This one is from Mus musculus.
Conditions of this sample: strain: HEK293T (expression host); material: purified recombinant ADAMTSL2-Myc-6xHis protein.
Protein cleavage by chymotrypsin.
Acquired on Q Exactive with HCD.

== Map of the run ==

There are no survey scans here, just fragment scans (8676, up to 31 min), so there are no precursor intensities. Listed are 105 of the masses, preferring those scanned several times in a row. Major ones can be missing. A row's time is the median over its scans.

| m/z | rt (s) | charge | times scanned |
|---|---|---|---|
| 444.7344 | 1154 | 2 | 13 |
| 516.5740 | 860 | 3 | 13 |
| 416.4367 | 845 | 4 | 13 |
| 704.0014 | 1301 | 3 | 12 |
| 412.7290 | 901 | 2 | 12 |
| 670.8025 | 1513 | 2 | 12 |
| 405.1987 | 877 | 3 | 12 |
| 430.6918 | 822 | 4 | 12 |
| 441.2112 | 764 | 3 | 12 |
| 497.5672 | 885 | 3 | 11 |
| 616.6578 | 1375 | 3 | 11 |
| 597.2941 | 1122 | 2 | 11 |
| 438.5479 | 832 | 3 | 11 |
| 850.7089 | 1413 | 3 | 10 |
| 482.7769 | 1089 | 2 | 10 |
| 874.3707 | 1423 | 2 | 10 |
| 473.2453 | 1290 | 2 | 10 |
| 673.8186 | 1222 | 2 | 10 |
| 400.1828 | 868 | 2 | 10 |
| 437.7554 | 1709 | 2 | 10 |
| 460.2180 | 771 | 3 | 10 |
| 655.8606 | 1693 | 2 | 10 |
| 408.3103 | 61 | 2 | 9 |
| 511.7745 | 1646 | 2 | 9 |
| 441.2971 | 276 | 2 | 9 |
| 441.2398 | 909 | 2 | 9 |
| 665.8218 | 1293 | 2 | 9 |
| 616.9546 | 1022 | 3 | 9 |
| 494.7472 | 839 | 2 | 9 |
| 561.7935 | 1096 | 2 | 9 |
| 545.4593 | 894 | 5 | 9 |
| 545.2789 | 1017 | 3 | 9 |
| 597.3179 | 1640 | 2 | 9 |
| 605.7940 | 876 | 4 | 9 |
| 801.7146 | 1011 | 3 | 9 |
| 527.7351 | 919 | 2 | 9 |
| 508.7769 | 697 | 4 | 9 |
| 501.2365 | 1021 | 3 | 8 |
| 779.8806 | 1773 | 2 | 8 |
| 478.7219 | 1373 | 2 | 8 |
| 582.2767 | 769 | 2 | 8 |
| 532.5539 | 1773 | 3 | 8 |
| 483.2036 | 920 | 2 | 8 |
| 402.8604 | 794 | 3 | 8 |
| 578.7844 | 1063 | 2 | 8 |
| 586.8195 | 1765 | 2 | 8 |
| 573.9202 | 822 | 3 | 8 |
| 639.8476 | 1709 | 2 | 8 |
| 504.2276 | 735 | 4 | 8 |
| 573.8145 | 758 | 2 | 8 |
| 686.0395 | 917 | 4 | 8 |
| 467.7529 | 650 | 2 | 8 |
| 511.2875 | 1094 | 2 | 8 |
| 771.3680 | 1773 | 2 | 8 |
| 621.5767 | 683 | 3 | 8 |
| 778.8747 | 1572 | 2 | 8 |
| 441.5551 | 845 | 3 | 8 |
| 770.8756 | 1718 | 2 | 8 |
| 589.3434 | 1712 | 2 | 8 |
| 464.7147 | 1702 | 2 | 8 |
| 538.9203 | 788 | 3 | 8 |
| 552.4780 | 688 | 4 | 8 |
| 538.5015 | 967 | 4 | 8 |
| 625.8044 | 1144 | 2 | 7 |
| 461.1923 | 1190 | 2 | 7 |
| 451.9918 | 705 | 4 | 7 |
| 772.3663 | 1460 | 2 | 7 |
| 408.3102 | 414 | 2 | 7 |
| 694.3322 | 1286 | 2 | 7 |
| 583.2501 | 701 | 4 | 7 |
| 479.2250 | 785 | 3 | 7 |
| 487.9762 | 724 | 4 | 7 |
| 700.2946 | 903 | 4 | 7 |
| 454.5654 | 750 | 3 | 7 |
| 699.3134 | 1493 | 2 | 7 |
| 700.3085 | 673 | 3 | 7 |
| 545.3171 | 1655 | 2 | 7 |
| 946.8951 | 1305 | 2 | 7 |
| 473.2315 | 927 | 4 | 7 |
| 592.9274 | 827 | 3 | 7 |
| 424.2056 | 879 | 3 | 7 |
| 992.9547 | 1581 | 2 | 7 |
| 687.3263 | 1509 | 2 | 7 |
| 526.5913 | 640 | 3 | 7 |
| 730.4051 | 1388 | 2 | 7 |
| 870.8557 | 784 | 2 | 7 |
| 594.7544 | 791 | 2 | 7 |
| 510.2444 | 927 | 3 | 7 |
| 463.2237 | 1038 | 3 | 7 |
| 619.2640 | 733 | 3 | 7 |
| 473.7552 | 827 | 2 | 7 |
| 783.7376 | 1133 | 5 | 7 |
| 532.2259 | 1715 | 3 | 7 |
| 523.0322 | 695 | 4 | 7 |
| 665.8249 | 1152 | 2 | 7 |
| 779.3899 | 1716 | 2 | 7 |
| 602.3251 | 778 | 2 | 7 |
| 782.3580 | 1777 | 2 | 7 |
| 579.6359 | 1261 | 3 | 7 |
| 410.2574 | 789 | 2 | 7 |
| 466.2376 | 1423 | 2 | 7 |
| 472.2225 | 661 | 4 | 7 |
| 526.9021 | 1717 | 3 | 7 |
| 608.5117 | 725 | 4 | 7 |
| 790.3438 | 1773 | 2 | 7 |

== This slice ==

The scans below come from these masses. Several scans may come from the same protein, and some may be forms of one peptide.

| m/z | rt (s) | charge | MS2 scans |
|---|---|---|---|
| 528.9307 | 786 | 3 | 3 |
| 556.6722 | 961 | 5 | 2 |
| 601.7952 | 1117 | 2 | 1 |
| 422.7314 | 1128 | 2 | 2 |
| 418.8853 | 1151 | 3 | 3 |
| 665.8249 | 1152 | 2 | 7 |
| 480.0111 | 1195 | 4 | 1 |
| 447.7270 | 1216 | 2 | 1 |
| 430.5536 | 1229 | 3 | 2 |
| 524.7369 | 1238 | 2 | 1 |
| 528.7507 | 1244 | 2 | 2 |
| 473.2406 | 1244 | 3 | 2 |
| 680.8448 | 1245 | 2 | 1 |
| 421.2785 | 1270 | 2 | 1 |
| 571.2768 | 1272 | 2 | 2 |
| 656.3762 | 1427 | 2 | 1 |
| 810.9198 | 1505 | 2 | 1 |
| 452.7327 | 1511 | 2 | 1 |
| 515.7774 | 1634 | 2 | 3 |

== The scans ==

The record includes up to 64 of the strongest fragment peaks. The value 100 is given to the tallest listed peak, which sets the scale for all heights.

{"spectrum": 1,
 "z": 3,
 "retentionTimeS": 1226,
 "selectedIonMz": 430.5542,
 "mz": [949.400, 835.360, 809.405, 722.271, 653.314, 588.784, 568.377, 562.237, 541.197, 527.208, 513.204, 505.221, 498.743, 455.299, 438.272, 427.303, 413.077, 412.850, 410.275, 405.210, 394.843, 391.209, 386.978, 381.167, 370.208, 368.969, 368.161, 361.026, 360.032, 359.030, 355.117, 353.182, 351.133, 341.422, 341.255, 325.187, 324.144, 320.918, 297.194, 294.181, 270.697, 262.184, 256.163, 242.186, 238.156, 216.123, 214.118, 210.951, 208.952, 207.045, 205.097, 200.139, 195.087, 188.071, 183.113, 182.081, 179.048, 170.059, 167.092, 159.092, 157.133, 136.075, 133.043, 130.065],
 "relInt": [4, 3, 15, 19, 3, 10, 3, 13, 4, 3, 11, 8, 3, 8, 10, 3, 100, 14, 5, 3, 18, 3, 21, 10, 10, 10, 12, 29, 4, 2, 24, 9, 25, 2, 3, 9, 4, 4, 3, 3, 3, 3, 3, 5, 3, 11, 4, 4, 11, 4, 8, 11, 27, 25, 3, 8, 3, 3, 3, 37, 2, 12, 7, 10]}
Identified fragments:
182.081: y1
368.161: y2
505.221: y3
562.237: y4
722.271: y5
835.360: y6
949.400: y7
588.784: y9^2+
242.186: b2
341.255: b3
455.299: b4
568.377: b5
438.272: b4-NH3
427.303: a4
355.117: internal C[Carbamidomethyl]GH
381.167: internal GHW
541.197: internal C[Carbamidomethyl]GHW
133.043: immonium C(cam)
136.075: immonium Y
159.092: immonium W
Potential peptides:
1. IKVNLC[Carbamidomethyl]GHWY (99%)

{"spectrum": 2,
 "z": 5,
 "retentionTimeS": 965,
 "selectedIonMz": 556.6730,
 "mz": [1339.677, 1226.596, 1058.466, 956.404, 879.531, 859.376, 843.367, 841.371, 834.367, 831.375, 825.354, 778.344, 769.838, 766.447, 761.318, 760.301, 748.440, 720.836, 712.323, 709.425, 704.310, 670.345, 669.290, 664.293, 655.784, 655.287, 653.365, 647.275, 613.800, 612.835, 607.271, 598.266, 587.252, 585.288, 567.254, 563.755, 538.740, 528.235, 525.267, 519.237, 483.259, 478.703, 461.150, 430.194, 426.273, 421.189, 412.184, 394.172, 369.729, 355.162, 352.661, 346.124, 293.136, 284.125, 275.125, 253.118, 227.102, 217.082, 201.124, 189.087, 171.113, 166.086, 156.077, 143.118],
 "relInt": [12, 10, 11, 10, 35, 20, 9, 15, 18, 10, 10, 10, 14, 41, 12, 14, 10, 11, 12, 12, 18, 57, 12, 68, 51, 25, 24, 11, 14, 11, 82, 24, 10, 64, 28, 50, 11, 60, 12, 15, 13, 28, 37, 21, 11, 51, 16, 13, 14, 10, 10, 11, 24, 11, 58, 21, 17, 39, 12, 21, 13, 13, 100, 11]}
Identified fragments:
166.086: y1
585.288: y10^2+
201.124: b2
1226.596: b11
613.800: b11^2+
1339.677: b12
670.345: b12^2+
Potential peptides:
1. LSEPMFVDAHVIPDGTDPNDAKVYF picked at isotope +2 (35%)

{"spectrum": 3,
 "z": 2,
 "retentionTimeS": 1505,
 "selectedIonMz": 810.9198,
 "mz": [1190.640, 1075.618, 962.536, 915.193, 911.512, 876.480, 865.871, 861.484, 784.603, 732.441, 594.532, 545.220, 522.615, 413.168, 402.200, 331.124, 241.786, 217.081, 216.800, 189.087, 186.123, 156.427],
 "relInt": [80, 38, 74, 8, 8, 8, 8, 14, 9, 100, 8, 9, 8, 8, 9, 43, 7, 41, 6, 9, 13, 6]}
Identified fragments:
732.441: y6
861.484: y7
962.536: y8
1075.618: y9
1190.640: y10
217.081: b2
331.124: b3
545.220: b5
413.168: b4-NH3
189.087: a2
Potential peptides:
1. SENVDLTEPIISRF picked at isotope +1 (99%)

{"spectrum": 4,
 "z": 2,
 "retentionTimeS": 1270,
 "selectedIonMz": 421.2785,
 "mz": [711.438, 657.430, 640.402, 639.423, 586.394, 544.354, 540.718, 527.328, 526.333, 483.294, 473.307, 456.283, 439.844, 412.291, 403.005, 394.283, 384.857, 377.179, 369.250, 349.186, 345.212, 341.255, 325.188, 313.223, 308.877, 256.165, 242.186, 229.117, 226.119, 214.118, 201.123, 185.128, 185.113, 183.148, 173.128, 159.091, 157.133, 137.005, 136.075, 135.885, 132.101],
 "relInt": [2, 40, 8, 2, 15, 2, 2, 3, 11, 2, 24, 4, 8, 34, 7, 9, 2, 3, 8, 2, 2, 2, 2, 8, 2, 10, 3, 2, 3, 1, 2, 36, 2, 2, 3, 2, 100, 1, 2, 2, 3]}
Identified fragments:
132.101: y1
345.212: y3
473.307: y4
586.394: y5
657.430: y6
185.128: b2
256.165: b3
369.250: b4
229.117: y2-NH3
456.283: y4-NH3
640.402: y6-NH3
157.133: a2
341.255: a4
214.118: internal VN
242.186: internal IK
313.223: internal AIK
412.291: internal AIKV
Potential peptides:
1. ALAIKVNL (99%)

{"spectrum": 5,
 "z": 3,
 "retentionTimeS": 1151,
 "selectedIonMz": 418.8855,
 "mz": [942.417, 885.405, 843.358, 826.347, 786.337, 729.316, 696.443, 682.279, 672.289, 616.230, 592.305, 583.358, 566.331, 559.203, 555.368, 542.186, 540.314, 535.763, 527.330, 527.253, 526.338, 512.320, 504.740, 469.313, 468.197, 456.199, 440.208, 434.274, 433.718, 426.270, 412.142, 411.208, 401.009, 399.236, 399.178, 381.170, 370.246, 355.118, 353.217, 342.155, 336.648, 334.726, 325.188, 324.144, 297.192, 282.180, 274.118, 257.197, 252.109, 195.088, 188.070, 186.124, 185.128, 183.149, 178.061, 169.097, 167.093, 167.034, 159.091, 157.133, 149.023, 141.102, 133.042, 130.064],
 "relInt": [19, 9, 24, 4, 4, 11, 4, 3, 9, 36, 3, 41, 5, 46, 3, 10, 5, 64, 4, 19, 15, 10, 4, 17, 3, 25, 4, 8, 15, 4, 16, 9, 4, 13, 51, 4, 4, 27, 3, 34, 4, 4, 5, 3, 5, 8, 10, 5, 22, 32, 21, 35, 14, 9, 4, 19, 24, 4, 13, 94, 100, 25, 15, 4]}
Identified fragments:
342.155: y2
399.178: y3
559.203: y4
672.289: y5
336.648: y5^2+
786.337: y6
885.405: y7
535.763: y8^2+
592.305: y9^2+
185.128: b2
370.246: b3
469.313: b4
583.358: b5
696.443: b6
324.144: y2-H2O
381.170: y3-H2O
527.253: y8-NH3^2+
353.217: b3-NH3
566.331: b5-NH3
157.133: a2
167.093: internal GH-CO
195.088: internal GH
355.118: internal C[Carbamidomethyl]GH
399.236: internal K[Carbamidomethyl]VN
512.320: internal IK[Carbamidomethyl]VN
133.042: immonium C(cam)
159.091: immonium W
Potential peptides:
1. AIK[Carbamidomethyl]VNLC[Carbamidomethyl]GHW (90%)

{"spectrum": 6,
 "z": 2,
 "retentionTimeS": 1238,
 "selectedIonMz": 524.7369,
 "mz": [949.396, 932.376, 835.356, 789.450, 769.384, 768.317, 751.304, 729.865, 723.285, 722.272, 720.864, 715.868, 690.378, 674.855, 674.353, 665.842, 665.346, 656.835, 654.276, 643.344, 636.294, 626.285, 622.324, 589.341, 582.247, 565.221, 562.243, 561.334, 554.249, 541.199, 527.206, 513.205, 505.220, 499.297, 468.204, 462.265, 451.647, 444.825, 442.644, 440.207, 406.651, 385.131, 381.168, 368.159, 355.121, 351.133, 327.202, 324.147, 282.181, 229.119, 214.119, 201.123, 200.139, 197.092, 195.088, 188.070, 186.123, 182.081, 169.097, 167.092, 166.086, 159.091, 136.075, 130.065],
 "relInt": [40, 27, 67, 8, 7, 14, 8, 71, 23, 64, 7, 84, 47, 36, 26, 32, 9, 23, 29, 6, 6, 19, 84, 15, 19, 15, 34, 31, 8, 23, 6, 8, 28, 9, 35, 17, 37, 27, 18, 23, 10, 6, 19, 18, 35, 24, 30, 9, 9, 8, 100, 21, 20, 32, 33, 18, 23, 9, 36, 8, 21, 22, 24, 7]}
Relative to scan 1, this peptide measures about 241.18 Da lighter. Recurring here: that scan's y1, y2, y3, y4, y5, y6 and y7. Moved by the same mass: that scan's b4 to 214.119 (b2 here), b5 to 327.202 (b3 here).
Identified fragments:
182.081: y1
368.159: y2
505.220: y3
562.243: y4
722.272: y5
835.356: y6
949.396: y7
214.119: b2
327.202: b3
932.376: y7-NH3
197.092: b2-NH3
186.123: a2
355.121: internal C[Carbamidomethyl]GH
381.168: internal GHW
468.204: internal LC[Carbamidomethyl]GH
541.199: internal C[Carbamidomethyl]GHW
136.075: immonium Y
159.091: immonium W
Potential peptides:
1. VNLC[Carbamidomethyl]GHWY (99%)

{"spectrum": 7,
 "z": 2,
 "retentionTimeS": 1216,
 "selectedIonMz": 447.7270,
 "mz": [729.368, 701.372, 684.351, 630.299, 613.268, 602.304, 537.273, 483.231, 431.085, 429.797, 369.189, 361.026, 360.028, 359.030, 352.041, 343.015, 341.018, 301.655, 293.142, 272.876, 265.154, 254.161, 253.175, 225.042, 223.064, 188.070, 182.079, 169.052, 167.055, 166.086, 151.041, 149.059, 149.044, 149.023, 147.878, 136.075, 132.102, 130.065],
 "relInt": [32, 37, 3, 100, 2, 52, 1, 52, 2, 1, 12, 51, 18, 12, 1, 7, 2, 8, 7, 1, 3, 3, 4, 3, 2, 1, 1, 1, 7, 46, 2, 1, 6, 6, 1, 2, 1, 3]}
Identified fragments:
166.086: y1
265.154: y2
254.161: b2
369.189: b3
483.231: b4
630.299: b5
729.368: b6
613.268: b5-NH3
602.304: a5
701.372: a6
Potential peptides:
1. RPDNFVF (99%)

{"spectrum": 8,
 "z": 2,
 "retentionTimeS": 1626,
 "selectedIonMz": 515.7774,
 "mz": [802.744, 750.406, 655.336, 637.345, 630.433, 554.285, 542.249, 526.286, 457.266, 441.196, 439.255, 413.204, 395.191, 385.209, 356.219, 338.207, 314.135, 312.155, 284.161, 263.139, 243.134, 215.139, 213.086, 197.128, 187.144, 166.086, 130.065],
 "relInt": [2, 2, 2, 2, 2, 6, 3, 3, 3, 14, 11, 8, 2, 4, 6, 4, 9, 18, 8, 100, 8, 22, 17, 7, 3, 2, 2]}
Identified fragments:
166.086: y1
263.139: y2
243.134: b2
356.219: b3
457.266: b4
338.207: b3-H2O
439.255: b4-H2O
750.406: b7-H2O
215.139: a2
197.128: internal VP
213.086: internal PD
312.155: internal PDV
314.135: internal TPD
413.204: internal TPDV
Potential peptides:
1. EIITPDVPF (95%)

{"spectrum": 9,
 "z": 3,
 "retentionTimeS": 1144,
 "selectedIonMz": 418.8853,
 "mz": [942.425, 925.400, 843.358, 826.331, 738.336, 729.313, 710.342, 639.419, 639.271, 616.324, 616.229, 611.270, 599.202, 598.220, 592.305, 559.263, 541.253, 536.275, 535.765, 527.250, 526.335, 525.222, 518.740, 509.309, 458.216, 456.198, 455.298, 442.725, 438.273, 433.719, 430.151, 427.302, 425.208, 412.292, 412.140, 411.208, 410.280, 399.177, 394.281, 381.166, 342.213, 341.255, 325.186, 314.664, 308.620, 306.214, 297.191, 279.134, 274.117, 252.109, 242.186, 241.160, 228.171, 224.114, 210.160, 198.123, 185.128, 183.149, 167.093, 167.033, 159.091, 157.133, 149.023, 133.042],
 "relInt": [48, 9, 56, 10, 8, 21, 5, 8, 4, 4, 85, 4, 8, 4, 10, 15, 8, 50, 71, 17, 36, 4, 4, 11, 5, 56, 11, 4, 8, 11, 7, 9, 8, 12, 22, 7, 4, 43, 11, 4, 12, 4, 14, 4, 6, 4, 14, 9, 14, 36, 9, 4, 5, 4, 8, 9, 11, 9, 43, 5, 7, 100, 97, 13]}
Same precursor as scan 5 and at about the same time. A modification may sit on another residue here, which would move the fragments between the two sites. Recurring here: that scan's b2, y8^2+ and y9^2+.
Identified fragments:
399.177: y2
456.198: y3
616.229: y4
308.620: y4^2+
729.313: y5
843.358: y6
942.425: y7
535.765: y8^2+
592.305: y9^2+
185.128: b2
412.292: b4
526.335: b5
639.419: b6
381.166: y2-H2O
598.220: y4-H2O
826.331: y6-NH3
925.400: y7-NH3
527.250: y8-NH3^2+
394.281: b4-H2O
509.309: b5-NH3
157.133: a2
224.114: internal GH[Carbamidomethyl]-CO
228.171: internal KV
242.186: internal IK
252.109: internal GH[Carbamidomethyl]
341.255: internal IKV
342.213: internal KVN
412.140: internal C[Carbamidomethyl]GH[Carbamidomethyl]
455.298: internal IKVN
525.222: internal LC[Carbamidomethyl]GH[Carbamidomethyl]
133.042: immonium C(cam)
159.091: immonium W
Potential peptides:
1. AIKVNLC[Carbamidomethyl]GH[Carbamidomethyl]W (75%)

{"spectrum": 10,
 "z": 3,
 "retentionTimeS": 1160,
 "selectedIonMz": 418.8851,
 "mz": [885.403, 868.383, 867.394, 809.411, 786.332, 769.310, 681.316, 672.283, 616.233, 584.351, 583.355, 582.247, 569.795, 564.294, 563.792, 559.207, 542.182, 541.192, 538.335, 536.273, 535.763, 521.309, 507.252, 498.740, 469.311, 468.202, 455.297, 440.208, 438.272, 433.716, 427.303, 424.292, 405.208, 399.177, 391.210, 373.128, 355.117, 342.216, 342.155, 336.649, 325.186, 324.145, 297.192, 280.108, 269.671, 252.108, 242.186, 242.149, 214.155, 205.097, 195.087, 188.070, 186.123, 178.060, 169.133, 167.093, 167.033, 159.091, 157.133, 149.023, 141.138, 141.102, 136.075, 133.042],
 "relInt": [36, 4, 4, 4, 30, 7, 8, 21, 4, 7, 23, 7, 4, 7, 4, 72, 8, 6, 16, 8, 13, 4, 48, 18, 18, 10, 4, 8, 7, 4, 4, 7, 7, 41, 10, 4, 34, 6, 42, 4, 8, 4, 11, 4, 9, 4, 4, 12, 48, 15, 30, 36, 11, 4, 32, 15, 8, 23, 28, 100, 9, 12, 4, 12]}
The same precursor as scan 5 and at about the same time. A modification may sit on another residue here, which would move the fragments between the two sites. Recurring here: that scan's b5, y2, y3, y4, y5, y5^2+, y6 and y7.
Identified fragments:
205.097: y1
342.155: y2
399.177: y3
559.207: y4
280.108: y4^2+
672.283: y5
336.649: y5^2+
786.332: y6
885.403: y7
507.252: y8^2+
563.792: y9^2+
242.149: b2
469.311: b4
583.355: b5
324.145: y2-H2O
541.192: y4-H2O
769.310: y6-NH3
868.383: y7-NH3
498.740: y8-NH3^2+
214.155: a2
167.093: internal GH-CO
195.087: internal GH
242.186: internal IK
355.117: internal C[Carbamidomethyl]GH
455.297: internal IKVN
468.202: internal LC[Carbamidomethyl]GH
133.042: immonium C(cam)
159.091: immonium W
Potential peptides:
1. [Carbamidomethyl]-AIKVNLC[Carbamidomethyl]GHW (90%)

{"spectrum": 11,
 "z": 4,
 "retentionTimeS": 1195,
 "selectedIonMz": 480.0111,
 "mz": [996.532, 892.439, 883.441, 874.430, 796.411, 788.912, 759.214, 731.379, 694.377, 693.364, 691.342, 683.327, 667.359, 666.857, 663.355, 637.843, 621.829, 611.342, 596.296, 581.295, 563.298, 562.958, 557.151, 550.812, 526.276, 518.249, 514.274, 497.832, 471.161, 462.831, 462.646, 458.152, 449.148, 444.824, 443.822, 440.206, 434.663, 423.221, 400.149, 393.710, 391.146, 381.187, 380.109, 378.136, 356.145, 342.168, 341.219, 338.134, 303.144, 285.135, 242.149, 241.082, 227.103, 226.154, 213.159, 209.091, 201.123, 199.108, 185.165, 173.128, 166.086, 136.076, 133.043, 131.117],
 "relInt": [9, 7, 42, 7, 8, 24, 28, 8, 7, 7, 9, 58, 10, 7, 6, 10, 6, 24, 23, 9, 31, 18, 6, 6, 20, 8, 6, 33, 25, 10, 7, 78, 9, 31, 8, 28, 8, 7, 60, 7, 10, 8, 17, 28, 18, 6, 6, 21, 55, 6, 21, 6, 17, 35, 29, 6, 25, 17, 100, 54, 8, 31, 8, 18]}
Identified fragments:
166.086: y1
303.144: y2
440.206: y3
596.296: y5
683.327: y6
342.168: y6^2+
796.411: y7
883.441: y8
996.532: y9
611.342: y11^2+
788.912: y14^2+
526.276: y14^3+
213.159: b2
341.219: b3
285.135: y2-H2O
666.857: y12-H2O^2+
667.359: y12-NH3^2+
731.379: y13-H2O^2+
185.165: a2
338.134: internal PEE-H2O
356.145: internal PEE
381.187: internal SGVH
581.295: internal PEEPK
694.377: internal PEEPKI
Potential peptides:
1. VLQPEEPKISLSGVHHF (99%)

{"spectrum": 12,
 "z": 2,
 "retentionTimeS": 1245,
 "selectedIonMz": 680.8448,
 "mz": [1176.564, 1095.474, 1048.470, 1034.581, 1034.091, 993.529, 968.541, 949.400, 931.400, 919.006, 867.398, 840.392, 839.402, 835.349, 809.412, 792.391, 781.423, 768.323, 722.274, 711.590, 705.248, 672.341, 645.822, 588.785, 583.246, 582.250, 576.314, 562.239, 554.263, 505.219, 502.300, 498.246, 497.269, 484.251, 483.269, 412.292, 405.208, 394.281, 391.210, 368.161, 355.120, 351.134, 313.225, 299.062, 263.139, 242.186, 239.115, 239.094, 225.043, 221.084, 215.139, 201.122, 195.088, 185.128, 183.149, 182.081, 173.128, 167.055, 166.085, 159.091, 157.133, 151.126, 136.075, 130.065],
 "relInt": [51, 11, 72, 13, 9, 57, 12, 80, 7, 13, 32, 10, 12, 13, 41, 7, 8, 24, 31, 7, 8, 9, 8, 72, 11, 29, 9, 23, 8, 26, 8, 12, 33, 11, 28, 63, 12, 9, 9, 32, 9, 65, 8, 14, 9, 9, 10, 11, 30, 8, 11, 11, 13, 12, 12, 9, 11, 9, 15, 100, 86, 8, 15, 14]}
Compared with scan 1, the neutral mass is about 71.03 Da heavier. The peaks in common include scan 1's y1, y2, y3, y4, y5, y6, y7 and y9^2+. Moved by the same mass: scan 1's b2 to 313.225 (b3 here), b3 to 412.292 (b4 here).
Identified fragments:
182.081: y1
368.161: y2
505.219: y3
562.239: y4
722.274: y5
835.349: y6
949.400: y7
1048.470: y8
1176.564: y9
588.785: y9^2+
185.128: b2
313.225: b3
412.292: b4
993.529: b9
497.269: b9^2+
394.281: b4-H2O
157.133: a2
195.088: internal GH
242.186: internal IK
355.120: internal C[Carbamidomethyl]GH
136.075: immonium Y
159.091: immonium W
Potential peptides:
1. AIKVNLC[Carbamidomethyl]GHWY (99%)

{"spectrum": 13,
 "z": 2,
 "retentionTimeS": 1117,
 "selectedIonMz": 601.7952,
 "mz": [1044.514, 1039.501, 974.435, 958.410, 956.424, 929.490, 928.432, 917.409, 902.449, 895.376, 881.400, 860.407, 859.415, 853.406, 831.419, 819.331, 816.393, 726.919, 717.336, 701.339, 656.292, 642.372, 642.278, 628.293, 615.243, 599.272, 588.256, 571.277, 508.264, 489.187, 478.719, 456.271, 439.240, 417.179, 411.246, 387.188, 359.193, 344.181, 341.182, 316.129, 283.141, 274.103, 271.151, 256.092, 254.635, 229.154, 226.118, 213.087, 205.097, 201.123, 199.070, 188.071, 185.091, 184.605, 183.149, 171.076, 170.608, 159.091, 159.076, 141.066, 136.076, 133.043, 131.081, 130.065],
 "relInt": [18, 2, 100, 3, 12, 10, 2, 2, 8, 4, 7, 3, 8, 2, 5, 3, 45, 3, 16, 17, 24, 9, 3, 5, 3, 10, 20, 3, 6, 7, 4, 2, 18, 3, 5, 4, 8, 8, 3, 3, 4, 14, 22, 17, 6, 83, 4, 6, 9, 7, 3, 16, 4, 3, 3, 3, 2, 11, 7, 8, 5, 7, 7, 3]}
Identified fragments:
229.154: y2
344.181: y3
717.336: y6
929.490: y8
1044.514: y9
159.076: b2
274.103: b3
387.188: b4
859.415: b8
974.435: b9
141.066: b2-H2O
256.092: b3-H2O
956.424: b9-H2O
478.719: b9-H2O^2+
131.081: a2
359.193: a4
831.419: a8
185.091: internal DP-CO
213.087: internal DP
489.187: internal RGC[Carbamidomethyl]D
133.043: immonium C(cam)
Potential peptides:
1. GTDIVRGC[Carbamidomethyl]DPL (99%)

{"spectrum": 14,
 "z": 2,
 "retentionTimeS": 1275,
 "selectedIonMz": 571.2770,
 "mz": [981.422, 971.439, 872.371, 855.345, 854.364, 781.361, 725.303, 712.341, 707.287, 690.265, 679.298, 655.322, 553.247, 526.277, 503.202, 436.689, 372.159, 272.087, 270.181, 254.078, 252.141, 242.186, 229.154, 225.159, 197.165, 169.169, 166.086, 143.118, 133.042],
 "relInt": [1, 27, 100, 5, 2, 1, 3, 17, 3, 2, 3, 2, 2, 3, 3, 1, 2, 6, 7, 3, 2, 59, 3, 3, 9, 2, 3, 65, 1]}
Identified fragments:
166.086: y1
526.277: y4
655.322: y5
712.341: y6
872.371: y7
436.689: y7^2+
971.439: y8
270.181: b2
854.364: y7-H2O
855.345: y7-NH3
143.118: a1
242.186: a2
503.202: internal C[Carbamidomethyl]GER
133.042: immonium C(cam)
Potential peptides:
1. [Carbamidomethyl]-LVC[Carbamidomethyl]GERGFF (85%)

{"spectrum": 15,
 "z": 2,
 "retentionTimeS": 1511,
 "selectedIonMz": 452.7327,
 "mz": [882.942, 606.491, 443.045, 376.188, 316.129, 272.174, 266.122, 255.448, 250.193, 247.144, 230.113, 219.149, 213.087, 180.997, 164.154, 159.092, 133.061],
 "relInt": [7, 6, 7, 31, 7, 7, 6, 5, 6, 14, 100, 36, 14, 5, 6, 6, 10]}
Identified fragments:
133.061: y1
230.113: y2
247.144: b2
376.188: b3
213.087: y2-NH3
219.149: a2
316.129: internal EW
159.092: immonium W
Potential peptides:
1. FVEWIPN (98%)

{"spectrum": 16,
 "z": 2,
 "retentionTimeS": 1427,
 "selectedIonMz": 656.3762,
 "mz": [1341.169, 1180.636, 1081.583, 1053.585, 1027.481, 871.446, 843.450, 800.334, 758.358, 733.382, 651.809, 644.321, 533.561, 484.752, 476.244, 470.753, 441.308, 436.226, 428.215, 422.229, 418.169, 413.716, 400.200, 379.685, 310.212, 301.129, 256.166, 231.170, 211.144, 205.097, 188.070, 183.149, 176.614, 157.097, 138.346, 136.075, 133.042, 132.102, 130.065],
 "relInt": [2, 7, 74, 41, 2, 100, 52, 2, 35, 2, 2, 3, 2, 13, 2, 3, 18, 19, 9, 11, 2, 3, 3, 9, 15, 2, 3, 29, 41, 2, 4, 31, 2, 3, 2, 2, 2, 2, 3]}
Identified fragments:
132.102: y1
231.170: y2
441.308: y4
644.321: b5
758.358: b6
379.685: b6^2+
871.446: b7
436.226: b7^2+
484.752: b8^2+
1081.583: b9
476.244: b8-NH3^2+
843.450: a7
1053.585: a9
183.149: internal IP-CO
211.144: internal IP
310.212: internal PIV
133.042: immonium C(cam)
Potential peptides:
1. VRVC[Carbamidomethyl]ENIPIVL (99%)

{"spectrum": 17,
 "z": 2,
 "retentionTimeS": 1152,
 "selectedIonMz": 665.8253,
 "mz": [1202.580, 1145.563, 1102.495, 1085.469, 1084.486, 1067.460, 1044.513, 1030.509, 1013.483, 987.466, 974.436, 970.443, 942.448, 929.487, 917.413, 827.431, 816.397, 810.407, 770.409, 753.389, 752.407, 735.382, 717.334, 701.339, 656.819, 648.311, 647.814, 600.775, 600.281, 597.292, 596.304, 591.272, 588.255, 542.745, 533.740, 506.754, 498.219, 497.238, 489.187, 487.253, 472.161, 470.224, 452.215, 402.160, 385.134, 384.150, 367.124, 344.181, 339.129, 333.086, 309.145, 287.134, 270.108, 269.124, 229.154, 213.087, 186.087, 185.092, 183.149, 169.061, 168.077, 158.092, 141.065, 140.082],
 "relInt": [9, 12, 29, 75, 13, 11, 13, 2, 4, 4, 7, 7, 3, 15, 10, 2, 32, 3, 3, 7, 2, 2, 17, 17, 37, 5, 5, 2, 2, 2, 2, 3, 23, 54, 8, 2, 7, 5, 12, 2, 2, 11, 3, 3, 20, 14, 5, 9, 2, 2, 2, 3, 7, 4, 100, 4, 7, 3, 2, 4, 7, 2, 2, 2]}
Relative to scan 13, the neutral mass is about 128.06 Da heavier. Recurring here: scan 13's y2, y3, y6, y8 and y9. Moved by the same mass: scan 13's b2 to 287.134 (b3 here), b3 to 402.160 (b4 here), b8 to 987.466 (b9 here), b9 to 1102.495 (b10 here).
Identified fragments:
229.154: y2
344.181: y3
717.334: y6
816.397: y7
929.487: y8
1044.513: y9
1145.563: y10
1202.580: y11
186.087: b2
287.134: b3
402.160: b4
770.409: b7
827.431: b8
987.466: b9
1102.495: b10
600.281: b11^2+
168.077: b2-H2O
169.061: b2-NH3
269.124: b3-H2O
270.108: b3-NH3
384.150: b4-H2O
385.134: b4-NH3
497.238: b5-H2O
498.219: b5-NH3
596.304: b6-H2O
597.292: b6-NH3
752.407: b7-H2O
753.389: b7-NH3
810.407: b8-NH3
970.443: b9-NH3
1084.486: b10-H2O
1085.469: b10-NH3
542.745: b10-H2O^2+
591.272: b11-H2O^2+
158.092: a2
656.819: p-H2O^2+
185.092: internal DP-CO
213.087: internal DP
333.086: internal GC[Carbamidomethyl]D
489.187: internal RGC[Carbamidomethyl]D
Potential peptides:
1. QGTDIVRGC[Carbamidomethyl]DPL (99%)

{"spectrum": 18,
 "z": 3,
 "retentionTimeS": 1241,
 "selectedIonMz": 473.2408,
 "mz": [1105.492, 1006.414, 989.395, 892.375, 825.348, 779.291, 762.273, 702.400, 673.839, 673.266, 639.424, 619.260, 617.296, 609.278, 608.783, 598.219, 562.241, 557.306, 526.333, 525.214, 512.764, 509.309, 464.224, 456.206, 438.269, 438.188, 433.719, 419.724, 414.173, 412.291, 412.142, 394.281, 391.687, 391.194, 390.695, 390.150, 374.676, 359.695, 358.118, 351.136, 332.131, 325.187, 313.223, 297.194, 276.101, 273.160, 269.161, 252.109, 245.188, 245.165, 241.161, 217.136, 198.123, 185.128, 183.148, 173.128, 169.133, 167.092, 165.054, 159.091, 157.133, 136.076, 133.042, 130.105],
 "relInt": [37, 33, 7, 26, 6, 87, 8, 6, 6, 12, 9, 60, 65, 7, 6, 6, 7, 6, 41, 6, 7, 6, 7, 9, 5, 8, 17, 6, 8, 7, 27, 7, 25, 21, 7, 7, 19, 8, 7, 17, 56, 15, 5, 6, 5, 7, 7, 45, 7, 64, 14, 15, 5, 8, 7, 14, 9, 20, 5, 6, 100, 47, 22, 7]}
Compared with scan 12, the neutral mass is about 57.03 Da heavier. Recurring here: scan 12's b2, b3 and b4. Moved by the same mass: scan 12's y3 to 562.241, y4 to 619.260, y5 to 779.291, y6 to 892.375, y7 to 1006.414.
Identified fragments:
562.241: y3
619.260: y4
779.291: y5
390.150: y5^2+
892.375: y6
1006.414: y7
1105.492: y8
617.296: y9^2+
673.839: y10^2+
185.128: b2
313.223: b3
412.291: b4
526.333: b5
639.424: b6
989.395: y7-NH3
608.783: y9-NH3^2+
394.281: b4-H2O
509.309: b5-NH3
157.133: a2
252.109: internal GH[Carbamidomethyl]
412.142: internal C[Carbamidomethyl]GH[Carbamidomethyl]
438.188: internal GH[Carbamidomethyl]W
598.219: internal C[Carbamidomethyl]GH[Carbamidomethyl]W
133.042: immonium C(cam)
136.076: immonium Y
159.091: immonium W
Potential peptides:
1. AIKVNLC[Carbamidomethyl]GH[Carbamidomethyl]WY (75%)

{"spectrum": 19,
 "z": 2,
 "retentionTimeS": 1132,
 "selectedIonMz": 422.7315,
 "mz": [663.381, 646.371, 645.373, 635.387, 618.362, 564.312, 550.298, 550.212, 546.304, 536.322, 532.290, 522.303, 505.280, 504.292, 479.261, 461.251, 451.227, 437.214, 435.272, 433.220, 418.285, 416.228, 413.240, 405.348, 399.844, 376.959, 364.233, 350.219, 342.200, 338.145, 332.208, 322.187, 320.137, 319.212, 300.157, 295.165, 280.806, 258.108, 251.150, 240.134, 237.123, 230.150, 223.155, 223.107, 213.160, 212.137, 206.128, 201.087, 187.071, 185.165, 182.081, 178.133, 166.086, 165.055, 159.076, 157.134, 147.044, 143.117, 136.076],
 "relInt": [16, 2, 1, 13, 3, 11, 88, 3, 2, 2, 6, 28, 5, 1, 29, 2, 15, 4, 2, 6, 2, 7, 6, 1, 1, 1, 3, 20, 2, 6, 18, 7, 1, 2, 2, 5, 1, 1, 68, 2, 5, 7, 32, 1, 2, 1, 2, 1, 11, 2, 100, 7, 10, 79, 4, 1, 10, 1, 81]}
Identified fragments:
182.081: y1
295.165: y2
251.150: b2
350.219: b3
479.261: b4
240.134: b4^2+
550.298: b5
663.381: b6
332.208: b3-H2O
461.251: b4-H2O
532.290: b5-H2O
645.373: b6-H2O
223.155: a2
522.303: a5
635.387: a6
185.165: internal LV-CO
201.087: internal EA
213.160: internal LV
300.157: internal VEA
342.200: internal LVE
413.240: internal LVEA
136.076: immonium Y
Potential peptides:
1. HLVEALY (99%)

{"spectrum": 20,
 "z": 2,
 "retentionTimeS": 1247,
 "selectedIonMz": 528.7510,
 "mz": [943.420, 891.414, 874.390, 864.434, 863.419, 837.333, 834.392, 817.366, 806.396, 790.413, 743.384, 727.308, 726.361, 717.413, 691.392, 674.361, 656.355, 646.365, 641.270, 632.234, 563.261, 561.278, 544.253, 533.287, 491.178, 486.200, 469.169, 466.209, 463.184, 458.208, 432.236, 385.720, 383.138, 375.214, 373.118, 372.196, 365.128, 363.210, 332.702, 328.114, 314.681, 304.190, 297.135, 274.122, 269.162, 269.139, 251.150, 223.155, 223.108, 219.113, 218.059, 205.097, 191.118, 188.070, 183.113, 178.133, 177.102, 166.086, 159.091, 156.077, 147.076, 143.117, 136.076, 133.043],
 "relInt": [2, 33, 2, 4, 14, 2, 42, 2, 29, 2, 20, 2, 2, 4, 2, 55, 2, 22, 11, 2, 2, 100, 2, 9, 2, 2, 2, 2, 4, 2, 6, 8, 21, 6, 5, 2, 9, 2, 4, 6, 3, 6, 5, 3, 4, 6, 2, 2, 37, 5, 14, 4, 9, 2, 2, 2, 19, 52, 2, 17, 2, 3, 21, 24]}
Identified fragments:
166.086: y1
223.108: y2
383.138: y3
375.214: b3
432.236: b4
561.278: b5
674.361: b6
834.392: b7
891.414: b8
205.097: y2-H2O
365.128: y3-H2O
544.253: b5-NH3
656.355: b6-H2O
817.366: b7-NH3
874.390: b8-NH3
646.365: a6
806.396: a7
863.419: a8
191.118: internal FA-CO
218.059: internal C[Carbamidomethyl]G
219.113: internal FA
274.122: internal IC[Carbamidomethyl]
133.043: immonium C(cam)
Potential peptides:
1. RFAGEIC[Carbamidomethyl]GF (99%)

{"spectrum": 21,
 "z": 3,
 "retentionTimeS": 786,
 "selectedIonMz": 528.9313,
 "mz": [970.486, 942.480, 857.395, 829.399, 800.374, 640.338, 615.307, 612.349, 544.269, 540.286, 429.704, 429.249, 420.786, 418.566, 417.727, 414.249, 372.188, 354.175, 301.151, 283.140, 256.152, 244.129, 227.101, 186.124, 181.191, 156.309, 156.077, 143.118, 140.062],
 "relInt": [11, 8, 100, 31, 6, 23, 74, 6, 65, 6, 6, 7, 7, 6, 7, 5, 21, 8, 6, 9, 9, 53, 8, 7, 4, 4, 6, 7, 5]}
Identified fragments:
857.395: y7
970.486: y8
544.269: b6
615.307: b7
283.140: internal VSN-H2O
301.151: internal VSN
Potential peptides:
1. VVSNSGAIC[Carbamidomethyl]MVSFTL (60%)

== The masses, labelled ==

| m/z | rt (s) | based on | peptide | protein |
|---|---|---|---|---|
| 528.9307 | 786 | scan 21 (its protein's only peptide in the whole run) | VVSNSGAIC[Carbamidomethyl]MVSFTL (uncertain) | Or4c31, if the peptide is right (rests on one peptide) |
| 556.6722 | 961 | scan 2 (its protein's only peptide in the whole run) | LSEPMFVDAHVIPDGTDPNDAKVYF picked at isotope +2 (only a guess) | Sema3c, if the peptide is right (rests on one peptide) |
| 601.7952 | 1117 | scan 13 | GTDIVRGC[Carbamidomethyl]DPL | Adamtsl2 |
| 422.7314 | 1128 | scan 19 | HLVEALY | Ins1 (or a close relative) |
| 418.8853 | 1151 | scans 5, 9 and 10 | AIK[Carbamidomethyl]VNLC[Carbamidomethyl]GHW | Adamtsl2 |
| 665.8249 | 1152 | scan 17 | QGTDIVRGC[Carbamidomethyl]DPL | Adamtsl2 |
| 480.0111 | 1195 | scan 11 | VLQPEEPKISLSGVHHF | - |
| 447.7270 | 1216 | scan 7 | RPDNFVF | Tubb5 (or a close relative) |
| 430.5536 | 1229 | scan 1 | IKVNLC[Carbamidomethyl]GHWY | Adamtsl2 |
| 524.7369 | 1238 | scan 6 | VNLC[Carbamidomethyl]GHWY | Adamtsl2 |
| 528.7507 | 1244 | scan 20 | RFAGEIC[Carbamidomethyl]GF | - |
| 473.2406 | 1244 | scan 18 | AIKVNLC[Carbamidomethyl]GH[Carbamidomethyl]WY (uncertain) | Adamtsl2, if the peptide is right |
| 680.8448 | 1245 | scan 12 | AIKVNLC[Carbamidomethyl]GHWY | Adamtsl2 |
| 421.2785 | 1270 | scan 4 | ALAIKVNL | Adamtsl2 |
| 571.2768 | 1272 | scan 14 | [Carbamidomethyl]-LVC[Carbamidomethyl]GERGFF | Ins1 (or a close relative) |
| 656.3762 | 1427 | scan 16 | VRVC[Carbamidomethyl]ENIPIVL | Ran (or a close relative) |
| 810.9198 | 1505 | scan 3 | SENVDLTEPIISRF picked at isotope +1 | - |
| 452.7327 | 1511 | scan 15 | FVEWIPN | Tubb5 (or a close relative) |
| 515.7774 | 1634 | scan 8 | EIITPDVPF | - |

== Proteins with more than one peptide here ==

- Scans 1, 4, 5, 6, 10, 12, 13 and 17: 7 peptides of ADAMTS-like protein 2 (Adamtsl2, Q7TSK7). These scans cover residues 888-899 and 931-943 of its 957 residues. Scans 9 and 18 may belong here too.
- Scans 7 and 15: 2 peptides of Tubulin beta-5 chain (Tubb5, P99024). These scans cover residues 86-92 and 341-347 of its 444 residues. Each could also come from a close relative.
- Scans 14 and 19: 2 peptides of Insulin-1 (Ins1, P01325). These scans cover residues 34-49 of its 108 residues. Each could also come from a close relative.